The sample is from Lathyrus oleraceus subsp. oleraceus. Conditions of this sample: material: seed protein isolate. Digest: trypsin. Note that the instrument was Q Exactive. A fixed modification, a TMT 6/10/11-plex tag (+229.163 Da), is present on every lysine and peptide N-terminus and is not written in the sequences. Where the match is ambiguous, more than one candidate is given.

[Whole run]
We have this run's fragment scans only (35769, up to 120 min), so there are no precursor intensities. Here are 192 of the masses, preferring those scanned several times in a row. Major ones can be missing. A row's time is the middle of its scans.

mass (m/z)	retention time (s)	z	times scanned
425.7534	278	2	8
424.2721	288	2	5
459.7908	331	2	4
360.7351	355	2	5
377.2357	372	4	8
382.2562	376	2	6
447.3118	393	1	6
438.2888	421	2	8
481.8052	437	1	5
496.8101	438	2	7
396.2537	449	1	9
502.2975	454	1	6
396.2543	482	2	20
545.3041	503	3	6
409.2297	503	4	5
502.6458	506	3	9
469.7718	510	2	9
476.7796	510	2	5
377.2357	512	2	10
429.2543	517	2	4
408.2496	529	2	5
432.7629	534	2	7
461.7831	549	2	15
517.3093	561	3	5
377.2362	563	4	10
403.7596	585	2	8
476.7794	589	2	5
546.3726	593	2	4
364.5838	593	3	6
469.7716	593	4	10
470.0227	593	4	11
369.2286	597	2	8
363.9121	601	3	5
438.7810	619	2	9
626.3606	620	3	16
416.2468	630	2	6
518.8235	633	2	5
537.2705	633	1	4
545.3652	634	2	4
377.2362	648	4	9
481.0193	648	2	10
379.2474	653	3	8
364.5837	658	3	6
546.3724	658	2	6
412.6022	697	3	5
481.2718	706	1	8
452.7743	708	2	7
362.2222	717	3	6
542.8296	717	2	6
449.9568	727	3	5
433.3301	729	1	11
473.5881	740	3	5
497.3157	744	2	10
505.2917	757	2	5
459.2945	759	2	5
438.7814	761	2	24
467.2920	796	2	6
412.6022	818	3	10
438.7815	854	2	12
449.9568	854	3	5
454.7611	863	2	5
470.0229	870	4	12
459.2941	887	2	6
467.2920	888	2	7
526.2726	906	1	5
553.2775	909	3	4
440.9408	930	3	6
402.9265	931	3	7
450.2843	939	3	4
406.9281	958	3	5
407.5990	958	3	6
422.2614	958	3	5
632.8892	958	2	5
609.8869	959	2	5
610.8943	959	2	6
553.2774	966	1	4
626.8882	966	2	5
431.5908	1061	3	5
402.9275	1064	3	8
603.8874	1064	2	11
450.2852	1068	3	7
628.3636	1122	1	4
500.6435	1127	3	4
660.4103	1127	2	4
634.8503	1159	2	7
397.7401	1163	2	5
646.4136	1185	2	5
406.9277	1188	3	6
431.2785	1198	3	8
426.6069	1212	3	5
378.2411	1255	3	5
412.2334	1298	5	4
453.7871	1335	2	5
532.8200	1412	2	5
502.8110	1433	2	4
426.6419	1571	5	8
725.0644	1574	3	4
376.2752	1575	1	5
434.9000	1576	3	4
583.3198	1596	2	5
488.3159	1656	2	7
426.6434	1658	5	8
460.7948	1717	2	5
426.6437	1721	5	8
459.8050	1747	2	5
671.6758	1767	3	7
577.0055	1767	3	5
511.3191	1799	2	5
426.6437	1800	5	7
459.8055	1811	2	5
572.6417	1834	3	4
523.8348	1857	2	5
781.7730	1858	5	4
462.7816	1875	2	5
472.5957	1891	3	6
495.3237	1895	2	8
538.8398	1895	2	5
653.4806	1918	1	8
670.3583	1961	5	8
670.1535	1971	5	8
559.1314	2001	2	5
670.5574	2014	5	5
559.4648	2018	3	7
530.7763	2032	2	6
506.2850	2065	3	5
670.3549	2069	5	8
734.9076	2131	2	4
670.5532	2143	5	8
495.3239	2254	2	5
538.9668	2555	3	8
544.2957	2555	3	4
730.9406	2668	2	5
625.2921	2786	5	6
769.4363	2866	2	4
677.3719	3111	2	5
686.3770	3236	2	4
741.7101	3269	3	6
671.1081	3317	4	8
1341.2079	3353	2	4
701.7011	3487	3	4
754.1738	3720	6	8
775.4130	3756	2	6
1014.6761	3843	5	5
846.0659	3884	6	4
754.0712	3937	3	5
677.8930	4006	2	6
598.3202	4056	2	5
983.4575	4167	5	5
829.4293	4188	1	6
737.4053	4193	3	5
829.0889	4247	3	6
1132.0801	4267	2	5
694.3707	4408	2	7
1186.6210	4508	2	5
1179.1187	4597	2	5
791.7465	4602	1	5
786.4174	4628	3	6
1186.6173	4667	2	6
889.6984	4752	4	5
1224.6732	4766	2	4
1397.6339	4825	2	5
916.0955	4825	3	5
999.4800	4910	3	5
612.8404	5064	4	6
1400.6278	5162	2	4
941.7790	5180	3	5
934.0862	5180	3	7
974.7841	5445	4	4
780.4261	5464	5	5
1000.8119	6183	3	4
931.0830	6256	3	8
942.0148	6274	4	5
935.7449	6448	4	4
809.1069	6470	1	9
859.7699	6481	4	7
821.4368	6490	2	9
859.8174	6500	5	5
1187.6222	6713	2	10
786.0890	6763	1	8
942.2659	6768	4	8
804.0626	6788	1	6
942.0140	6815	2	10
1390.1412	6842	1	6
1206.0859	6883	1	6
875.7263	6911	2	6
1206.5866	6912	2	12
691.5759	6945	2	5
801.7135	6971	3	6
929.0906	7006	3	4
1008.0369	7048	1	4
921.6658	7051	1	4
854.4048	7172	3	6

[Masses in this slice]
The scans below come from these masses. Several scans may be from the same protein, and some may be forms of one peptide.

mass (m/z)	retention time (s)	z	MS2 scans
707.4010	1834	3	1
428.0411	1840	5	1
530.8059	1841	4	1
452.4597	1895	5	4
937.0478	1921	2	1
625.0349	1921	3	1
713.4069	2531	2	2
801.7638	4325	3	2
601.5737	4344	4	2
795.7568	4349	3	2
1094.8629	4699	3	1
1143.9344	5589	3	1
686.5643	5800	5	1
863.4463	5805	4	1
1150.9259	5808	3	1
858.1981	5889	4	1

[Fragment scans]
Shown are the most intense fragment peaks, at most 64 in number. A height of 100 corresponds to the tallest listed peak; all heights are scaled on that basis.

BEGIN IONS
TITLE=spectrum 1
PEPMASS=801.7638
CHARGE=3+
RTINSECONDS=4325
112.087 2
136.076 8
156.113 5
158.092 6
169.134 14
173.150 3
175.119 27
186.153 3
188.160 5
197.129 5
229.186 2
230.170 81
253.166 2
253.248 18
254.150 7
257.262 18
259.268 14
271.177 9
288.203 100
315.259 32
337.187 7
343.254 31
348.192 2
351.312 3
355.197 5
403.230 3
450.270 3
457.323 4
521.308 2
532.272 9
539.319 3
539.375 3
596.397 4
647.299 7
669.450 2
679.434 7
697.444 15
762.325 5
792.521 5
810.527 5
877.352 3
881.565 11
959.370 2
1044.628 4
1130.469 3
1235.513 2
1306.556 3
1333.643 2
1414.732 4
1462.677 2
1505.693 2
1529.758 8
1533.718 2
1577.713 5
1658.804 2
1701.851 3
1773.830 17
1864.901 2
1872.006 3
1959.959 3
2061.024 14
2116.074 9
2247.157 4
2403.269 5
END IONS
Interpretation: LPVGTIAYLVNRDDDEDLR (firm, 99%)
Labelled peaks:
112.087 → R-NH3 immonium
136.076 → Y immonium
158.092 → y1-NH3+
169.134 → internal-PV-CO
175.119 → y1+
197.129 → internal-PV
230.170 → intact tag
254.150 → internal-PVG
271.177 → y2-NH3+
288.203 → y2+
315.259 → a1+
343.254 → b1+
348.192 → internal-IAY
355.197 → internal-PVGT
403.230 → y3+
532.272 → y4+
539.319 → internal-PVGTIA
539.375 → b3+
596.397 → b4+
647.299 → y5+
669.450 → a5+
679.434 → b5-H2O+
697.444 → b5+
762.325 → y6+
792.521 → b6-H2O+
810.527 → b6+
877.352 → y7+
881.565 → b7+
1044.628 → b8+
1130.469 → y9-NH3+
1505.693 → y12-NH3+
1864.901 → y16+
1872.006 → b15+
2061.024 → y18+
2116.074 → b17+
2403.269 → prec+

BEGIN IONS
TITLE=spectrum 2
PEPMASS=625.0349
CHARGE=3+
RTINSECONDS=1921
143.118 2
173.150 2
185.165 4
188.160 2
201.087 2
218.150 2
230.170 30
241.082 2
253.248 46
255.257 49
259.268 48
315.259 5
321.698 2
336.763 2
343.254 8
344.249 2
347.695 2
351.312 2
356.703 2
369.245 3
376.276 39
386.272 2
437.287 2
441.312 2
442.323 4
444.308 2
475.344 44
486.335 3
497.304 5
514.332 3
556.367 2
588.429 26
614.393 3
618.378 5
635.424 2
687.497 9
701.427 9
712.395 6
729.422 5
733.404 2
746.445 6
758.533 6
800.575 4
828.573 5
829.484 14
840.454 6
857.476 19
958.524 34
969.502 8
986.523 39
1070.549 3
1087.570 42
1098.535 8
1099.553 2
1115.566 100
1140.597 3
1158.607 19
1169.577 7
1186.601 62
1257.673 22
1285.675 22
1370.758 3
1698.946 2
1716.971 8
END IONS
Interpretation: RQQSQEEAVIVK (firm, 99%)
Labelled peaks:
201.087 → internal-EA
230.170 → intact tag
321.698 → b3++
344.249 → y4++
356.703 → b4-NH3++
376.276 → y1+
386.272 → b1+
475.344 → y2+
486.335 → a2+
497.304 → b2-NH3+
514.332 → b2+
588.429 → y3+
614.393 → a3+
687.497 → y4+
701.427 → a4+
712.395 → b4-NH3+
729.422 → b4+
758.533 → y5+
829.484 → a5+
840.454 → b5-NH3+
857.476 → b5+
958.524 → a6+
969.502 → b6-NH3+
986.523 → b6+
1087.570 → a7+
1098.535 → b7-NH3+
1115.566 → b7+
1158.607 → a8+
1169.577 → b8-NH3+
1186.601 → b8+
1257.673 → a9+
1285.675 → b9+

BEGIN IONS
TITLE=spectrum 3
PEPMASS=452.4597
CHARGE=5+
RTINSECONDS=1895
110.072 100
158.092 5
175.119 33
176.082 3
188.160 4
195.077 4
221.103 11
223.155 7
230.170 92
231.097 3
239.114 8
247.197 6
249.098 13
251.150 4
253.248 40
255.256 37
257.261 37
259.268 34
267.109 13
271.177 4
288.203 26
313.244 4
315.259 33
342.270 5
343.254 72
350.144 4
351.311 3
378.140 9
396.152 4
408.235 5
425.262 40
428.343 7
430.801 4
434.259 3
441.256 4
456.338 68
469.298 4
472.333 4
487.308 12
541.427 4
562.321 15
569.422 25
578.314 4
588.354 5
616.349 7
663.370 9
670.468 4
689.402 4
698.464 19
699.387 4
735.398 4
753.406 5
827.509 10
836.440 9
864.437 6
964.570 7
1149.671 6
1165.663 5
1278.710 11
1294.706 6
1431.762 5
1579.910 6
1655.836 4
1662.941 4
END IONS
Interpretation: ILLEEHEKET[Dehydrated]QHRR (fair, 70%); alternatively ILLEEHEKE[Dehydrated]TQHRR (speculative, 10%)
Labelled peaks for the leading candidate:
110.072 → H immonium
158.092 → y1-NH3+
175.119 → y1+
230.170 → intact tag
239.114 → internal-EH-CO
249.098 → internal-EH-H2O
267.109 → internal-EH
315.259 → a1+
343.254 → b1+
378.140 → internal-EEH-H2O
396.152 → internal-EEH
428.343 → a2+
456.338 → b2+
469.298 → internal-EK-H2O
487.308 → internal-EK
541.427 → a3+
569.422 → b3+
616.349 → internal-EKE
670.468 → a4+
698.464 → b4+
699.387 → internal-EKET[Dehydrated]
753.406 → internal-EHEK
827.509 → b5+
964.570 → b6+
1294.706 → y8+
1431.762 → y9+
1579.910 → b9+
1662.941 → b10+

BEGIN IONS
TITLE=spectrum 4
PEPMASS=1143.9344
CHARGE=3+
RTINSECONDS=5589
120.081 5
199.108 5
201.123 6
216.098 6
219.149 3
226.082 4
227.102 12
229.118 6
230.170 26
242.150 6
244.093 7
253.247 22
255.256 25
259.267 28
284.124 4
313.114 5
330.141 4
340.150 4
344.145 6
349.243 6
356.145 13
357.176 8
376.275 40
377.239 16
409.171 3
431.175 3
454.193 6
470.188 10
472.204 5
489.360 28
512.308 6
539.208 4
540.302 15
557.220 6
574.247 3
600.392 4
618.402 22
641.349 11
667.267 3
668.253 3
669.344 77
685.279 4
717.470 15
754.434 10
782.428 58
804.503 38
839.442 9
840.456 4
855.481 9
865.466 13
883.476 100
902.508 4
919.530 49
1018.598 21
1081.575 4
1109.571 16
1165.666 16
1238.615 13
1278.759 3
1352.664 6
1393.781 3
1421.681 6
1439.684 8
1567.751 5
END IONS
Interpretation: FYEITPEENSQLQDLDIFVN[Deamidated]SVEIK (firm, 99%)
Labelled peaks:
120.081 → F immonium
199.108 → internal-TP
201.123 → internal-DL-CO
216.098 → internal-SQ
226.082 → internal-EN-H2O
227.102 → internal-PE
229.118 → internal-DL
230.170 → intact tag
242.150 → internal-QL
244.093 → internal-EN
330.141 → internal-NSQ
344.145 → internal-DLD
349.243 → a1+
356.145 → internal-PEE
357.176 → internal-LQD
376.275 → y1+
377.239 → b1+
431.175 → internal-N[Deamidated]SVE
470.188 → internal-PEEN
472.204 → internal-QDLD
489.360 → y2+
512.308 → a2+
540.302 → b2+
557.220 → internal-PEENS
600.392 → y3-H2O+
618.402 → y3+
641.349 → a3+
669.344 → b3+
685.279 → internal-PEENSQ
717.470 → y4+
754.434 → a4+
782.428 → b4+
804.503 → y5+
855.481 → a5+
865.466 → b5-H2O+
883.476 → b5+
902.508 → y6-NH3+
919.530 → y6+
1018.598 → y7+
1081.575 → a7+
1109.571 → b7+
1165.666 → y8+
1238.615 → b8+
1278.759 → y9+
1352.664 → b9+
1393.781 → y10+
1421.681 → b10-H2O+
1439.684 → b10+
1567.751 → b11+

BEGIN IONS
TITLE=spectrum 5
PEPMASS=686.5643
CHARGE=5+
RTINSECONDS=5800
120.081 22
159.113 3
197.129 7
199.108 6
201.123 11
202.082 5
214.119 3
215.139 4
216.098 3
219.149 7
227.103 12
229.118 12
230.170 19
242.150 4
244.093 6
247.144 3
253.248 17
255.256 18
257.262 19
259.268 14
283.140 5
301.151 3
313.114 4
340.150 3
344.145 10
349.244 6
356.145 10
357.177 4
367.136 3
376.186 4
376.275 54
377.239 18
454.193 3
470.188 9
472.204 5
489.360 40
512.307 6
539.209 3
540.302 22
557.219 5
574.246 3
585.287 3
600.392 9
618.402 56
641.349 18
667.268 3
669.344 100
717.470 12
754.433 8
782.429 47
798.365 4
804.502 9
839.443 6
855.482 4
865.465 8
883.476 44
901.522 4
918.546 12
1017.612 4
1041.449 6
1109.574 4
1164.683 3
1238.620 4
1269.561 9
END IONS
Relative to scan 4, the neutral mass is about 1.00 Da lighter. Recurring here: scan 4's b5+, b7+, b8+, y1+, y2+, y3+, y4+ and y5+. Shifted by that mass: scan 4's y6+ to 918.546, y7+ to 1017.612, y8+ to 1164.683.
Interpretation: FYEITPEENSQLQDLDIFVNSVEIK (firm, 99%)
Labelled peaks:
120.081 → F immonium
197.129 → internal-IT-H2O
199.108 → internal-TP
201.123 → internal-DL-CO
202.082 → internal-NS
214.119 → internal-VN
215.139 → internal-IT
216.098 → internal-SQ
219.149 → internal-FV-CO
227.103 → internal-PE
229.118 → internal-DL
230.170 → intact tag
242.150 → internal-QL
244.093 → internal-EN
247.144 → internal-FV
283.140 → internal-VNS-H2O
301.151 → internal-VNS
344.145 → internal-DLD
349.244 → a1+
356.145 → internal-PEE
357.177 → internal-LQD
376.186 → internal-DIF
376.275 → y1+
377.239 → b1+
470.188 → internal-PEEN
472.204 → internal-QDLD
489.360 → y2+
512.307 → a2+
540.302 → b2+
557.219 → internal-PEENS
600.392 → y3-H2O+
618.402 → y3+
641.349 → a3+
669.344 → b3+
717.470 → y4+
754.433 → a4+
782.429 → b4+
804.502 → y5+
855.482 → a5+
865.465 → b5-H2O+
883.476 → b5+
901.522 → y6-NH3+
918.546 → y6+
1017.612 → y7+
1109.574 → b7+
1164.683 → y8+
1238.620 → b8+

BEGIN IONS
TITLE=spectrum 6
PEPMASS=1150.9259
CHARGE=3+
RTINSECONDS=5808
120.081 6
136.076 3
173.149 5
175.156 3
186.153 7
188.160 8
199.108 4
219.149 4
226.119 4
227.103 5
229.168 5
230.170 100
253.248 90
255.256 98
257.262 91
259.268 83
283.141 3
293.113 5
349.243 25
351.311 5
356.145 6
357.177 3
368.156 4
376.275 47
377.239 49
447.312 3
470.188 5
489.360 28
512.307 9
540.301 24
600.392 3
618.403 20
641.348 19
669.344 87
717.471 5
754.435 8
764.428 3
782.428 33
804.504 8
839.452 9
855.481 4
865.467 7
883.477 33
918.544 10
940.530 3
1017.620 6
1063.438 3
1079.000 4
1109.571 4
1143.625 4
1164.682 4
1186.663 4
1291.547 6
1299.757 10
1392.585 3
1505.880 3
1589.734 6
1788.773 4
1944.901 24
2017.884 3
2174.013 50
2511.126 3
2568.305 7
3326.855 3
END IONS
Compared with scan 5, this peptide measures about 21.97 Da heavier. Recurring here: that scan's y1+, y2+, y3+, y4+, y5+, y6+, y7+ and y8+.
Interpretation: FYEITPEENSQLQDLDIFVNSVEIK + a sodium ion in place of a proton (+21.982 Da) (site open) (good, 90%)
Labelled peaks:
120.081 → F immonium
136.076 → Y immonium
199.108 → internal-TP
227.103 → internal-PE
230.170 → intact tag
293.113 → internal-YE
349.243 → a1+
357.177 → internal-LQD
376.275 → y1+
377.239 → b1+
489.360 → y2+
512.307 → a2+
540.301 → b2+
600.392 → y3-H2O+
618.403 → y3+
641.348 → a3+
669.344 → b3+
717.471 → y4+
754.435 → a4+
782.428 → b4+
804.504 → y5+
855.481 → a5+
865.467 → b5-H2O+
883.477 → b5+
918.544 → y6+
1017.620 → y7+
1109.571 → b7+
1164.682 → y8+
1505.880 → y11+
1589.734 → b11+
2174.013 → b16+
2568.305 → y20+

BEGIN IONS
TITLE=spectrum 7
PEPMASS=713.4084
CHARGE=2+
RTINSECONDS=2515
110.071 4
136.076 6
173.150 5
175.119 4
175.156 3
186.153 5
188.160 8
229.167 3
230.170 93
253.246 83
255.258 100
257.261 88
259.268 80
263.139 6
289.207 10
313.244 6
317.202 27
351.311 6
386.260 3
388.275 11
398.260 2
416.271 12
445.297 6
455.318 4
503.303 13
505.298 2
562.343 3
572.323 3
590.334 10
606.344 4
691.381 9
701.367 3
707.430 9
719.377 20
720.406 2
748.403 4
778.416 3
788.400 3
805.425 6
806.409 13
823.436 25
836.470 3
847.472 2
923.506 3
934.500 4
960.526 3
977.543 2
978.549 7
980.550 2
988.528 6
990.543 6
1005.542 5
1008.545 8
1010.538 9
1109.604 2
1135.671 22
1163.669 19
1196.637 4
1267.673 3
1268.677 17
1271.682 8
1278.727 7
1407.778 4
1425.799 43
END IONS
Interpretation: SVSSESKPF (good, 90%)
Labelled peaks:
230.170 → intact tag
263.139 → y2+
289.207 → a1+
317.202 → b1+
388.275 → a2+
398.260 → b2-H2O+
416.271 → b2+
503.303 → b3+
562.343 → a4+
572.323 → b4-H2O+
590.334 → b4+
691.381 → a5+
701.367 → b5-H2O+
707.430 → y4+
719.377 → b5+
778.416 → a6+
788.400 → b6-H2O+
806.409 → b6+
836.470 → y5+
923.506 → y6+
1010.538 → y7+
1109.604 → y8+
1135.671 → a7+
1163.669 → b7+
1425.799 → prec+

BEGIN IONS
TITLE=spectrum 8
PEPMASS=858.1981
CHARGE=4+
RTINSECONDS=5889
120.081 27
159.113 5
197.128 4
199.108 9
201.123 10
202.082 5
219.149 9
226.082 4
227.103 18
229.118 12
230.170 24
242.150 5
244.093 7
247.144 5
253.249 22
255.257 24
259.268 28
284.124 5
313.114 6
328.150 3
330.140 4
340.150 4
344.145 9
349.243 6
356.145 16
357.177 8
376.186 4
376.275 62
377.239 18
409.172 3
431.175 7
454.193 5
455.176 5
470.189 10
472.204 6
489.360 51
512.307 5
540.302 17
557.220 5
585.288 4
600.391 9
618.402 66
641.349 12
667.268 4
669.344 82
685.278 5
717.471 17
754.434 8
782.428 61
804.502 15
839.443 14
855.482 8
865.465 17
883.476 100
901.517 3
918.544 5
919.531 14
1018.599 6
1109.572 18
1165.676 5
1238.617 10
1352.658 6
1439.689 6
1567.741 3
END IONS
The same neutral mass as scan 4, in a different charge state, but 5 min later. The peaks in common include scan 4's y1+, y2+, y3+, y4+, y5+, y6+, y7+ and y8+.
Interpretation: FYEITPEENSQLQDLDIFVN[Deamidated]SVEIK (firm, 98%)
Labelled peaks:
120.081 → F immonium
199.108 → internal-TP
201.123 → internal-DL-CO
202.082 → internal-NS
219.149 → internal-FV-CO
226.082 → internal-EN-H2O
227.103 → internal-PE
229.118 → internal-DL
230.170 → intact tag
242.150 → internal-QL
244.093 → internal-EN
247.144 → internal-FV
328.150 → internal-TPE
330.140 → internal-NSQ
344.145 → internal-DLD
349.243 → a1+
356.145 → internal-PEE
357.177 → internal-LQD
376.186 → internal-DIF
376.275 → y1+
377.239 → b1+
431.175 → internal-N[Deamidated]SVE
470.189 → internal-PEEN
472.204 → internal-QDLD
489.360 → y2+
512.307 → a2+
540.302 → b2+
557.220 → internal-PEENS
600.391 → y3-H2O+
618.402 → y3+
641.349 → a3+
669.344 → b3+
685.278 → internal-PEENSQ
717.471 → y4+
754.434 → a4+
782.428 → b4+
804.502 → y5+
855.482 → a5+
865.465 → b5-H2O+
883.476 → b5+
901.517 → y6-H2O+
919.531 → y6+
1018.599 → y7+
1109.572 → b7+
1165.676 → y8+
1238.617 → b8+
1352.658 → b9+
1439.689 → b10+
1567.741 → b11+

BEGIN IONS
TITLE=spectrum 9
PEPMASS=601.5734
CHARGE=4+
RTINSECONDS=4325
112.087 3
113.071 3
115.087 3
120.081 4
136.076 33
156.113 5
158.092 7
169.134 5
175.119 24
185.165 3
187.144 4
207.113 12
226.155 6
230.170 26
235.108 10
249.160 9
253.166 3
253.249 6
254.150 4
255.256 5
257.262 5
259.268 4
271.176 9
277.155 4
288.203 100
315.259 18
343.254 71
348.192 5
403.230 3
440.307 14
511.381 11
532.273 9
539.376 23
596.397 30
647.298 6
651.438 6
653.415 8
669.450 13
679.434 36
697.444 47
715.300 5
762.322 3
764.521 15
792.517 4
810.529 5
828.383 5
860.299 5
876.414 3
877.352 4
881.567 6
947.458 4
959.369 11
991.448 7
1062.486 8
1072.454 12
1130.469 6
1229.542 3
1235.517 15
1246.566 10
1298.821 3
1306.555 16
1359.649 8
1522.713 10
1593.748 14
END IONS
The same neutral mass as scan 1, at another charge and at about the same time. Recurring here: scan 1's b7+, y1+, y2+, y3+, y4+, y5+, y6+ and y7+.
Interpretation: LPVGTIAYLVNRDDDEDLR (firm, 99%)
Labelled peaks:
112.087 → R-NH3 immonium
136.076 → Y immonium
158.092 → y1-NH3+
175.119 → y1+
207.113 → internal-AY-CO
230.170 → intact tag
235.108 → internal-AY
249.160 → internal-YL-CO
254.150 → internal-PVG
271.176 → y2-NH3+
277.155 → internal-YL
288.203 → y2+
315.259 → a1+
343.254 → b1+
348.192 → internal-IAY
403.230 → y3+
440.307 → b2+
511.381 → a3+
532.273 → y4+
539.376 → b3+
596.397 → b4+
647.298 → y5+
669.450 → a5+
679.434 → b5-H2O+
697.444 → b5+
762.322 → y6+
792.517 → b6-H2O+
810.529 → b6+
877.352 → y7+
881.567 → b7+
1130.469 → y9-NH3+
1229.542 → y10-NH3+
1246.566 → y10+
1359.649 → y11+
1522.713 → y12+
1593.748 → y13+

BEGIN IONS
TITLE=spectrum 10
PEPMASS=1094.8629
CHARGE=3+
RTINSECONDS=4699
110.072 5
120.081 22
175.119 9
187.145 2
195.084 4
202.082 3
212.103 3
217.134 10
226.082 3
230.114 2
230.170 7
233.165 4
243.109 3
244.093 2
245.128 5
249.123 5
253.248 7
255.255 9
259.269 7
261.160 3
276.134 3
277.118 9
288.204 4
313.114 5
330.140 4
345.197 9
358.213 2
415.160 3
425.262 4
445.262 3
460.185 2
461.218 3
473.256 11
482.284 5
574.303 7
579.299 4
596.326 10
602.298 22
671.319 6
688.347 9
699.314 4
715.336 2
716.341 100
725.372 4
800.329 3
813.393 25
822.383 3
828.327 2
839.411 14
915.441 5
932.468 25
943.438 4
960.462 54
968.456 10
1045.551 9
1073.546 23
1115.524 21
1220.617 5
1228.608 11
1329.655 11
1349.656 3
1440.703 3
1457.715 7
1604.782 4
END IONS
Interpretation: DQENPFIFESNQFQTLFENENGHIR (firm, 99%)
Labelled peaks:
110.072 → H immonium
120.081 → F immonium
175.119 → y1+
202.082 → internal-SN
212.103 → internal-NP
217.134 → internal-PF-CO
226.082 → internal-EN-H2O
230.114 → internal-QT
230.170 → intact tag
233.165 → internal-FI-CO
243.109 → internal-NQ
244.093 → internal-EN
245.128 → internal-PF
249.123 → internal-FE-CO
261.160 → internal-FI
276.134 → internal-QF
277.118 → internal-FE
288.204 → y2+
330.140 → internal-SNQ
345.197 → b1+
358.213 → internal-PFI
415.160 → internal-NENG
425.262 → y3+
445.262 → a2+
473.256 → b2+
482.284 → y4+
574.303 → a3+
579.299 → y5-NH3+
596.326 → y5+
602.298 → b3+
688.347 → a4+
699.314 → b4-NH3+
716.341 → b4+
725.372 → y6+
813.393 → b5+
822.383 → y7-NH3+
839.411 → y7+
932.468 → a6+
943.438 → b6-NH3+
960.462 → b6+
968.456 → y8+
1045.551 → a7+
1073.546 → b7+
1115.524 → y9+
1220.617 → b8+
1228.608 → y10+
1329.655 → y11+
1349.656 → b9+
1457.715 → y12+
1604.782 → y13+

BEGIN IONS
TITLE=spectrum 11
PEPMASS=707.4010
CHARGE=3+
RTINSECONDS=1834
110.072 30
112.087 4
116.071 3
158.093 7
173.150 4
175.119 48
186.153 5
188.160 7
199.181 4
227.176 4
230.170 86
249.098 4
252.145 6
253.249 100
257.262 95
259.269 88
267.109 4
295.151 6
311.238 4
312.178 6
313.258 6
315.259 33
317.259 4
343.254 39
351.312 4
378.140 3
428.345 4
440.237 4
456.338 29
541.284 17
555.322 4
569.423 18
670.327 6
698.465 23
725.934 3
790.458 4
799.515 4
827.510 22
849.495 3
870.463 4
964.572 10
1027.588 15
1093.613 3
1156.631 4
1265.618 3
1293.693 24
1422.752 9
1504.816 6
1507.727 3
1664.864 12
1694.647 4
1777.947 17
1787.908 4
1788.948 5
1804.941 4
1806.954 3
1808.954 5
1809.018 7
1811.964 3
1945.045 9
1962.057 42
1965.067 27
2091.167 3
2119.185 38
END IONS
Interpretation: ILLEEHEKETQHR (firm, 99%)
Labelled peaks:
110.072 → H immonium
112.087 → R-NH3 immonium
158.093 → y1-NH3+
175.119 → y1+
230.170 → intact tag
295.151 → y2-NH3+
312.178 → y2+
315.259 → a1+
343.254 → b1+
428.345 → a2+
440.237 → y3+
456.338 → b2+
541.284 → y4+
569.423 → b3+
670.327 → y5+
698.465 → b4+
725.934 → b8++
790.458 → b9++
799.515 → a5+
827.510 → b5+
964.572 → b6+
1027.588 → y6+
1093.613 → b7+
1156.631 → y7+
1293.693 → y8+
1664.864 → y11+
1777.947 → y12+
1809.018 → b11+

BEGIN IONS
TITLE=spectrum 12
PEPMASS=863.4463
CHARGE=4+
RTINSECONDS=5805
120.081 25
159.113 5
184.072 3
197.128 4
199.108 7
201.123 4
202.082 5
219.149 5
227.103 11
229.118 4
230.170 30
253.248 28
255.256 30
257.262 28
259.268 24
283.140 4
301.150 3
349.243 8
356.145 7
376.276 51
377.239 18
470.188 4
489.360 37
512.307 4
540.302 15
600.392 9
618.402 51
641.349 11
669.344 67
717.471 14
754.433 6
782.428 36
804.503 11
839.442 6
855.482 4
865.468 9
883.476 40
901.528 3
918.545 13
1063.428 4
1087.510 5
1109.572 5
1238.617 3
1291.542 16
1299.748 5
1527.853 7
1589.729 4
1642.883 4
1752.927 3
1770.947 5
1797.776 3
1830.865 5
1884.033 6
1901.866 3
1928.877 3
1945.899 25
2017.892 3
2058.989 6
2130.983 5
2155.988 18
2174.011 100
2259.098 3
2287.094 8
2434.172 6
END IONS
The same neutral mass as scan 6, in a different charge state and at about the same time. A modification may sit on another residue here, which would move the fragments between the two sites. Shared peaks include that scan's b7+, b16+, y1+, y2+, y3+, y4+, y5+ and y6+.
Interpretation: FYEITPEENSQLQDLDIFVNSVEIK, carrying a sodium ion in place of a proton (+21.982 Da) at an undetermined site (good, 90%)
Labelled peaks:
120.081 → F immonium
184.072 → internal-NS-H2O
199.108 → internal-TP
201.123 → internal-LD-CO
202.082 → internal-NS
227.103 → internal-PE
229.118 → internal-LD
230.170 → intact tag
283.140 → internal-VNS-H2O
301.150 → internal-VNS
349.243 → a1+
356.145 → internal-PEE
376.276 → y1+
377.239 → b1+
470.188 → internal-PEEN
489.360 → y2+
512.307 → a2+
540.302 → b2+
600.392 → y3-H2O+
618.402 → y3+
641.349 → a3+
669.344 → b3+
717.471 → y4+
754.433 → a4+
782.428 → b4+
804.503 → y5+
855.482 → a5+
865.468 → b5-H2O+
883.476 → b5+
901.528 → y6-NH3+
918.545 → y6+
1109.572 → b7+
1238.617 → b8+
1642.883 → y12+
1752.927 → y13-H2O+
1770.947 → y13+
1884.033 → y14+
1928.877 → b14-NH3+
1945.899 → b14+
2058.989 → b15+
2155.988 → b16-H2O+
2174.011 → b16+
2259.098 → a17+
2287.094 → b17+
2434.172 → b18+

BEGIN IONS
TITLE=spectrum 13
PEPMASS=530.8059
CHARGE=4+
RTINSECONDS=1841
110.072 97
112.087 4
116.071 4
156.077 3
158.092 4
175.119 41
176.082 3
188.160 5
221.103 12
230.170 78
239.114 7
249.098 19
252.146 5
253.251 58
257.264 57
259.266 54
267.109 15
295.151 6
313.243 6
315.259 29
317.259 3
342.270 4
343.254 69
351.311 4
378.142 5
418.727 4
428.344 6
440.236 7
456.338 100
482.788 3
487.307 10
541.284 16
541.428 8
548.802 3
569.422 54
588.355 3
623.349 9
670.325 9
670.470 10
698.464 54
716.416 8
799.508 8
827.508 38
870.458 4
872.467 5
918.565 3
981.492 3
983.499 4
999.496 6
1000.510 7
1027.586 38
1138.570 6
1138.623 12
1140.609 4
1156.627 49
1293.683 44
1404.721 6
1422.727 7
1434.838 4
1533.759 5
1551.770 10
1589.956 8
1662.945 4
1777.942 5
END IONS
Same neutral mass as scan 11, in a different charge state and at about the same time. Recurring here: scan 11's y1+, y3+, y4+, y5+, y6+, y7+, y8+ and y12+.
Interpretation: ILLEEHEKETQHR (good, 90%)
Labelled peaks:
110.072 → H immonium
112.087 → R-NH3 immonium
158.092 → y1-NH3+
175.119 → y1+
230.170 → intact tag
239.114 → internal-EH-CO
249.098 → internal-EH-H2O
267.109 → internal-EH
295.151 → y2-NH3+
315.259 → a1+
343.254 → b1+
428.344 → a2+
440.236 → y3+
456.338 → b2+
482.788 → b6++
487.307 → internal-EK
541.284 → y4+
541.428 → a3+
569.422 → b3+
588.355 → internal-KET
670.325 → y5+
670.470 → a4+
698.464 → b4+
716.416 → internal-KETQ
799.508 → a5+
827.508 → b5+
1027.586 → y6+
1138.623 → y7-H2O+
1156.627 → y7+
1293.683 → y8+
1404.721 → y9-H2O+
1422.727 → y9+
1533.759 → y10-H2O+
1551.770 → y10+
1662.945 → b10-H2O+
1777.942 → y12+

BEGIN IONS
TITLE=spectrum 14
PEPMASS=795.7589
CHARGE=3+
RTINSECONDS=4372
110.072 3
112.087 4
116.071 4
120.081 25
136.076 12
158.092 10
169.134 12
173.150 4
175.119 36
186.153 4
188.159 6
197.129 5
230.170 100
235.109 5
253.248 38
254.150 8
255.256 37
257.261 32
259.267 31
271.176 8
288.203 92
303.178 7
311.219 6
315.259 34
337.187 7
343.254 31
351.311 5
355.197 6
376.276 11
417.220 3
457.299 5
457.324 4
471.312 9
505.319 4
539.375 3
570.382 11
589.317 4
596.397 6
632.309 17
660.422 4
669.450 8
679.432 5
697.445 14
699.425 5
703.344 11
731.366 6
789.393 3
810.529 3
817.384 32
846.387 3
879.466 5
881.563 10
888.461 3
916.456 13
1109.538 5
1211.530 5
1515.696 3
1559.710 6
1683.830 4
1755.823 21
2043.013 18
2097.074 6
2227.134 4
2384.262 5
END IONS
Interpretation: LPVGTIAYLVNRDDD[Dehydrated]EDLR (speculative, 10%); alternatively LPVGTIAYLVNRD[Dehydrated]DDEDLR (speculative, 10%); alternatively LPVGTIAYLVNRDD[Dehydrated]DEDLR (speculative, 10%); alternatively LPVGTIAYLVNRDDDED[Dehydrated]LR (speculative, 10%)
Labelled peaks for the leading candidate:
112.087 → R-NH3 immonium
136.076 → Y immonium
158.092 → y1-NH3+
175.119 → y1+
230.170 → intact tag
254.150 → internal-PVG
271.176 → y2-NH3+
288.203 → y2+
315.259 → a1+
343.254 → b1+
355.197 → internal-PVGT
539.375 → b3+
596.397 → b4+
669.450 → a5+
679.432 → b5-H2O+
697.445 → b5+
810.529 → b6+
881.563 → b7+
1211.530 → y10-NH3+
2043.013 → y18+

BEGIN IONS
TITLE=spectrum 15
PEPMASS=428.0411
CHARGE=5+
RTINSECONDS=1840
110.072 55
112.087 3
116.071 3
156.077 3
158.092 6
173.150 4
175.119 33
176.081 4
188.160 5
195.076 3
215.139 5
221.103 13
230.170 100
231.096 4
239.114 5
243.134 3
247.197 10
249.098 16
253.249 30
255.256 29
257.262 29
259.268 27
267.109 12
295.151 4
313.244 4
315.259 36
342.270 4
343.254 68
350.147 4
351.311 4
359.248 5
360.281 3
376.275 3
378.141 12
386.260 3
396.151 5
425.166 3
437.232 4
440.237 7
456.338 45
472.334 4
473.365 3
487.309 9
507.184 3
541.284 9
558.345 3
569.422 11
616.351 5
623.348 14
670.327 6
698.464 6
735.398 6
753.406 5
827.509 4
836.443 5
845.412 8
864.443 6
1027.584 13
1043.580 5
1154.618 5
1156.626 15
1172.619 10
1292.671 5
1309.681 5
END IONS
Compared with scan 13, the neutral mass is about 15.97 Da heavier. The peaks in common include that scan's b4+, b5+, y1+, y3+, y4+, y5+, y6+ and y7+. Shifted by that mass: that scan's y8+ to 1309.681.
Interpretation: ILLEEH[Oxidation]EKETQHR (fair, 70%)
Labelled peaks:
110.072 → H immonium
112.087 → R-NH3 immonium
158.092 → y1-NH3+
175.119 → y1+
215.139 → internal-LE-CO
230.170 → intact tag
231.096 → internal-ET
243.134 → internal-LE
295.151 → y2-NH3+
315.259 → a1+
343.254 → b1+
437.232 → y8+++
440.237 → y3+
456.338 → b2+
487.309 → internal-EK
541.284 → y4+
569.422 → b3+
616.351 → internal-EKE
670.327 → y5+
698.464 → b4+
827.509 → b5+
1027.584 → y6+
1156.626 → y7+
1309.681 → y8+

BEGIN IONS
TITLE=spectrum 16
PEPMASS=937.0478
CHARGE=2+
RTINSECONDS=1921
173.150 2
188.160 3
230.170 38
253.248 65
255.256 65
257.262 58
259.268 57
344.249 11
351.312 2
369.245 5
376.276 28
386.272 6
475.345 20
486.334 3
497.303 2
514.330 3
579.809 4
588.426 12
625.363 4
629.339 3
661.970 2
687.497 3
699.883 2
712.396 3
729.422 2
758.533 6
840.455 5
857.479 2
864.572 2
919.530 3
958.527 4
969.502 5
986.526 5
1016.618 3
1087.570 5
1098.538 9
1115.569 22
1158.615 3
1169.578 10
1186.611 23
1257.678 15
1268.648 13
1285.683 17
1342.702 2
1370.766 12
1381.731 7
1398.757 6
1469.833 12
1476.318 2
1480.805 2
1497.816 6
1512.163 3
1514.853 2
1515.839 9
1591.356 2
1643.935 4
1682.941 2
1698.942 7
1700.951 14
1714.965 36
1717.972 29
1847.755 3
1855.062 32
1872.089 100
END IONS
The same neutral mass as scan 2, in a different charge state and at about the same time. Recurring here: that scan's b7+, b8+, b9+, y1+, y2+, y3+, y4+ and y5+.
Interpretation: RQQSQEEAVIVK (firm, 99%)
Labelled peaks:
230.170 → intact tag
376.276 → y1+
386.272 → b1+
475.345 → y2+
486.334 → a2+
497.303 → b2-NH3+
514.330 → b2+
588.426 → y3+
625.363 → b3-NH3+
687.497 → y4+
699.883 → b10++
712.396 → b4-NH3+
729.422 → b4+
758.533 → y5+
840.455 → b5-NH3+
857.479 → b5+
958.527 → a6+
969.502 → b6-NH3+
986.526 → b6+
1016.618 → y7+
1087.570 → a7+
1098.538 → b7-NH3+
1115.569 → b7+
1158.615 → a8+
1169.578 → b8-NH3+
1186.611 → b8+
1257.678 → a9+
1268.648 → b9-NH3+
1285.683 → b9+
1370.766 → a10+
1381.731 → b10-NH3+
1398.757 → b10+
1469.833 → y11-H2O+
1480.805 → b11-NH3+
1497.816 → b11+

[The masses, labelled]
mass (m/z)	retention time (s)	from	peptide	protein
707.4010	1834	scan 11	ILLEEHEKETQHR	Cupin type-1 domain-containing protein (A0A9D4X1R0)
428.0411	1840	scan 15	ILLEEH[Oxidation]EKETQHR (uncertain)	Cupin type-1 domain-containing protein (A0A9D4X1R0), if the peptide is right
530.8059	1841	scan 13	ILLEEHEKETQHR	Cupin type-1 domain-containing protein (A0A9D4X1R0)
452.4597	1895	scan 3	ILLEEHEKET[Dehydrated]QHRR (uncertain)	Cupin type-1 domain-containing protein (A0A9D4X1R0), if the peptide is right
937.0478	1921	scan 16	RQQSQEEAVIVK	Cupin type-1 domain-containing protein (A0A9D4X1R0)
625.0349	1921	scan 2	RQQSQEEAVIVK	Cupin type-1 domain-containing protein (A0A9D4X1R0)
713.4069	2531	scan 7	SVSSESKPF	Cupin type-1 domain-containing protein (A0A9D4X1R0)
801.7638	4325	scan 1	LPVGTIAYLVNRDDDEDLR	Cupin type-1 domain-containing protein (A0A9D4X1R0)
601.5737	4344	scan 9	LPVGTIAYLVNRDDDEDLR	Cupin type-1 domain-containing protein (A0A9D4X1R0)
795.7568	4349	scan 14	LPVGTIAYLVNRDDD[Dehydrated]EDLR (only a guess)	Cupin type-1 domain-containing protein (A0A9D4X1R0), if the peptide is right
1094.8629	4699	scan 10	DQENPFIFESNQFQTLFENENGHIR	Cupin type-1 domain-containing protein (A0A9D4X1R0)
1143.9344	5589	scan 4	FYEITPEENSQLQDLDIFVN[Deamidated]SVEIK	Cupin type-1 domain-containing protein (A0A9D4X1R0)
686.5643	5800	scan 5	FYEITPEENSQLQDLDIFVNSVEIK	Cupin type-1 domain-containing protein (A0A9D4X1R0)
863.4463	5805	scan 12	FYEITPEENSQLQDLDIFVNSVEIK plus a sodium ion in place of a proton (+21.982 Da), site not determined	Cupin type-1 domain-containing protein (A0A9D4X1R0)
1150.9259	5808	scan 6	FYEITPEENSQLQDLDIFVNSVEIK with a sodium ion in place of a proton (+21.982 Da); the site is not settled	Cupin type-1 domain-containing protein (A0A9D4X1R0)
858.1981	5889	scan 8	FYEITPEENSQLQDLDIFVN[Deamidated]SVEIK	Cupin type-1 domain-containing protein (A0A9D4X1R0)

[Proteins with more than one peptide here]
- Scans 1, 2, 4, 5, 6, 7, 8, 9, 10, 11, 12, 13 and 16: 6 peptides of Cupin type-1 domain-containing protein (KIW84_056028, A0A9D4X1R0). These scans cover residues 31-55, 127-145, 196-208, 215-226, 246-254 and 270-294 of its 463 residues. Scans 3, 14 and 15 may belong here too.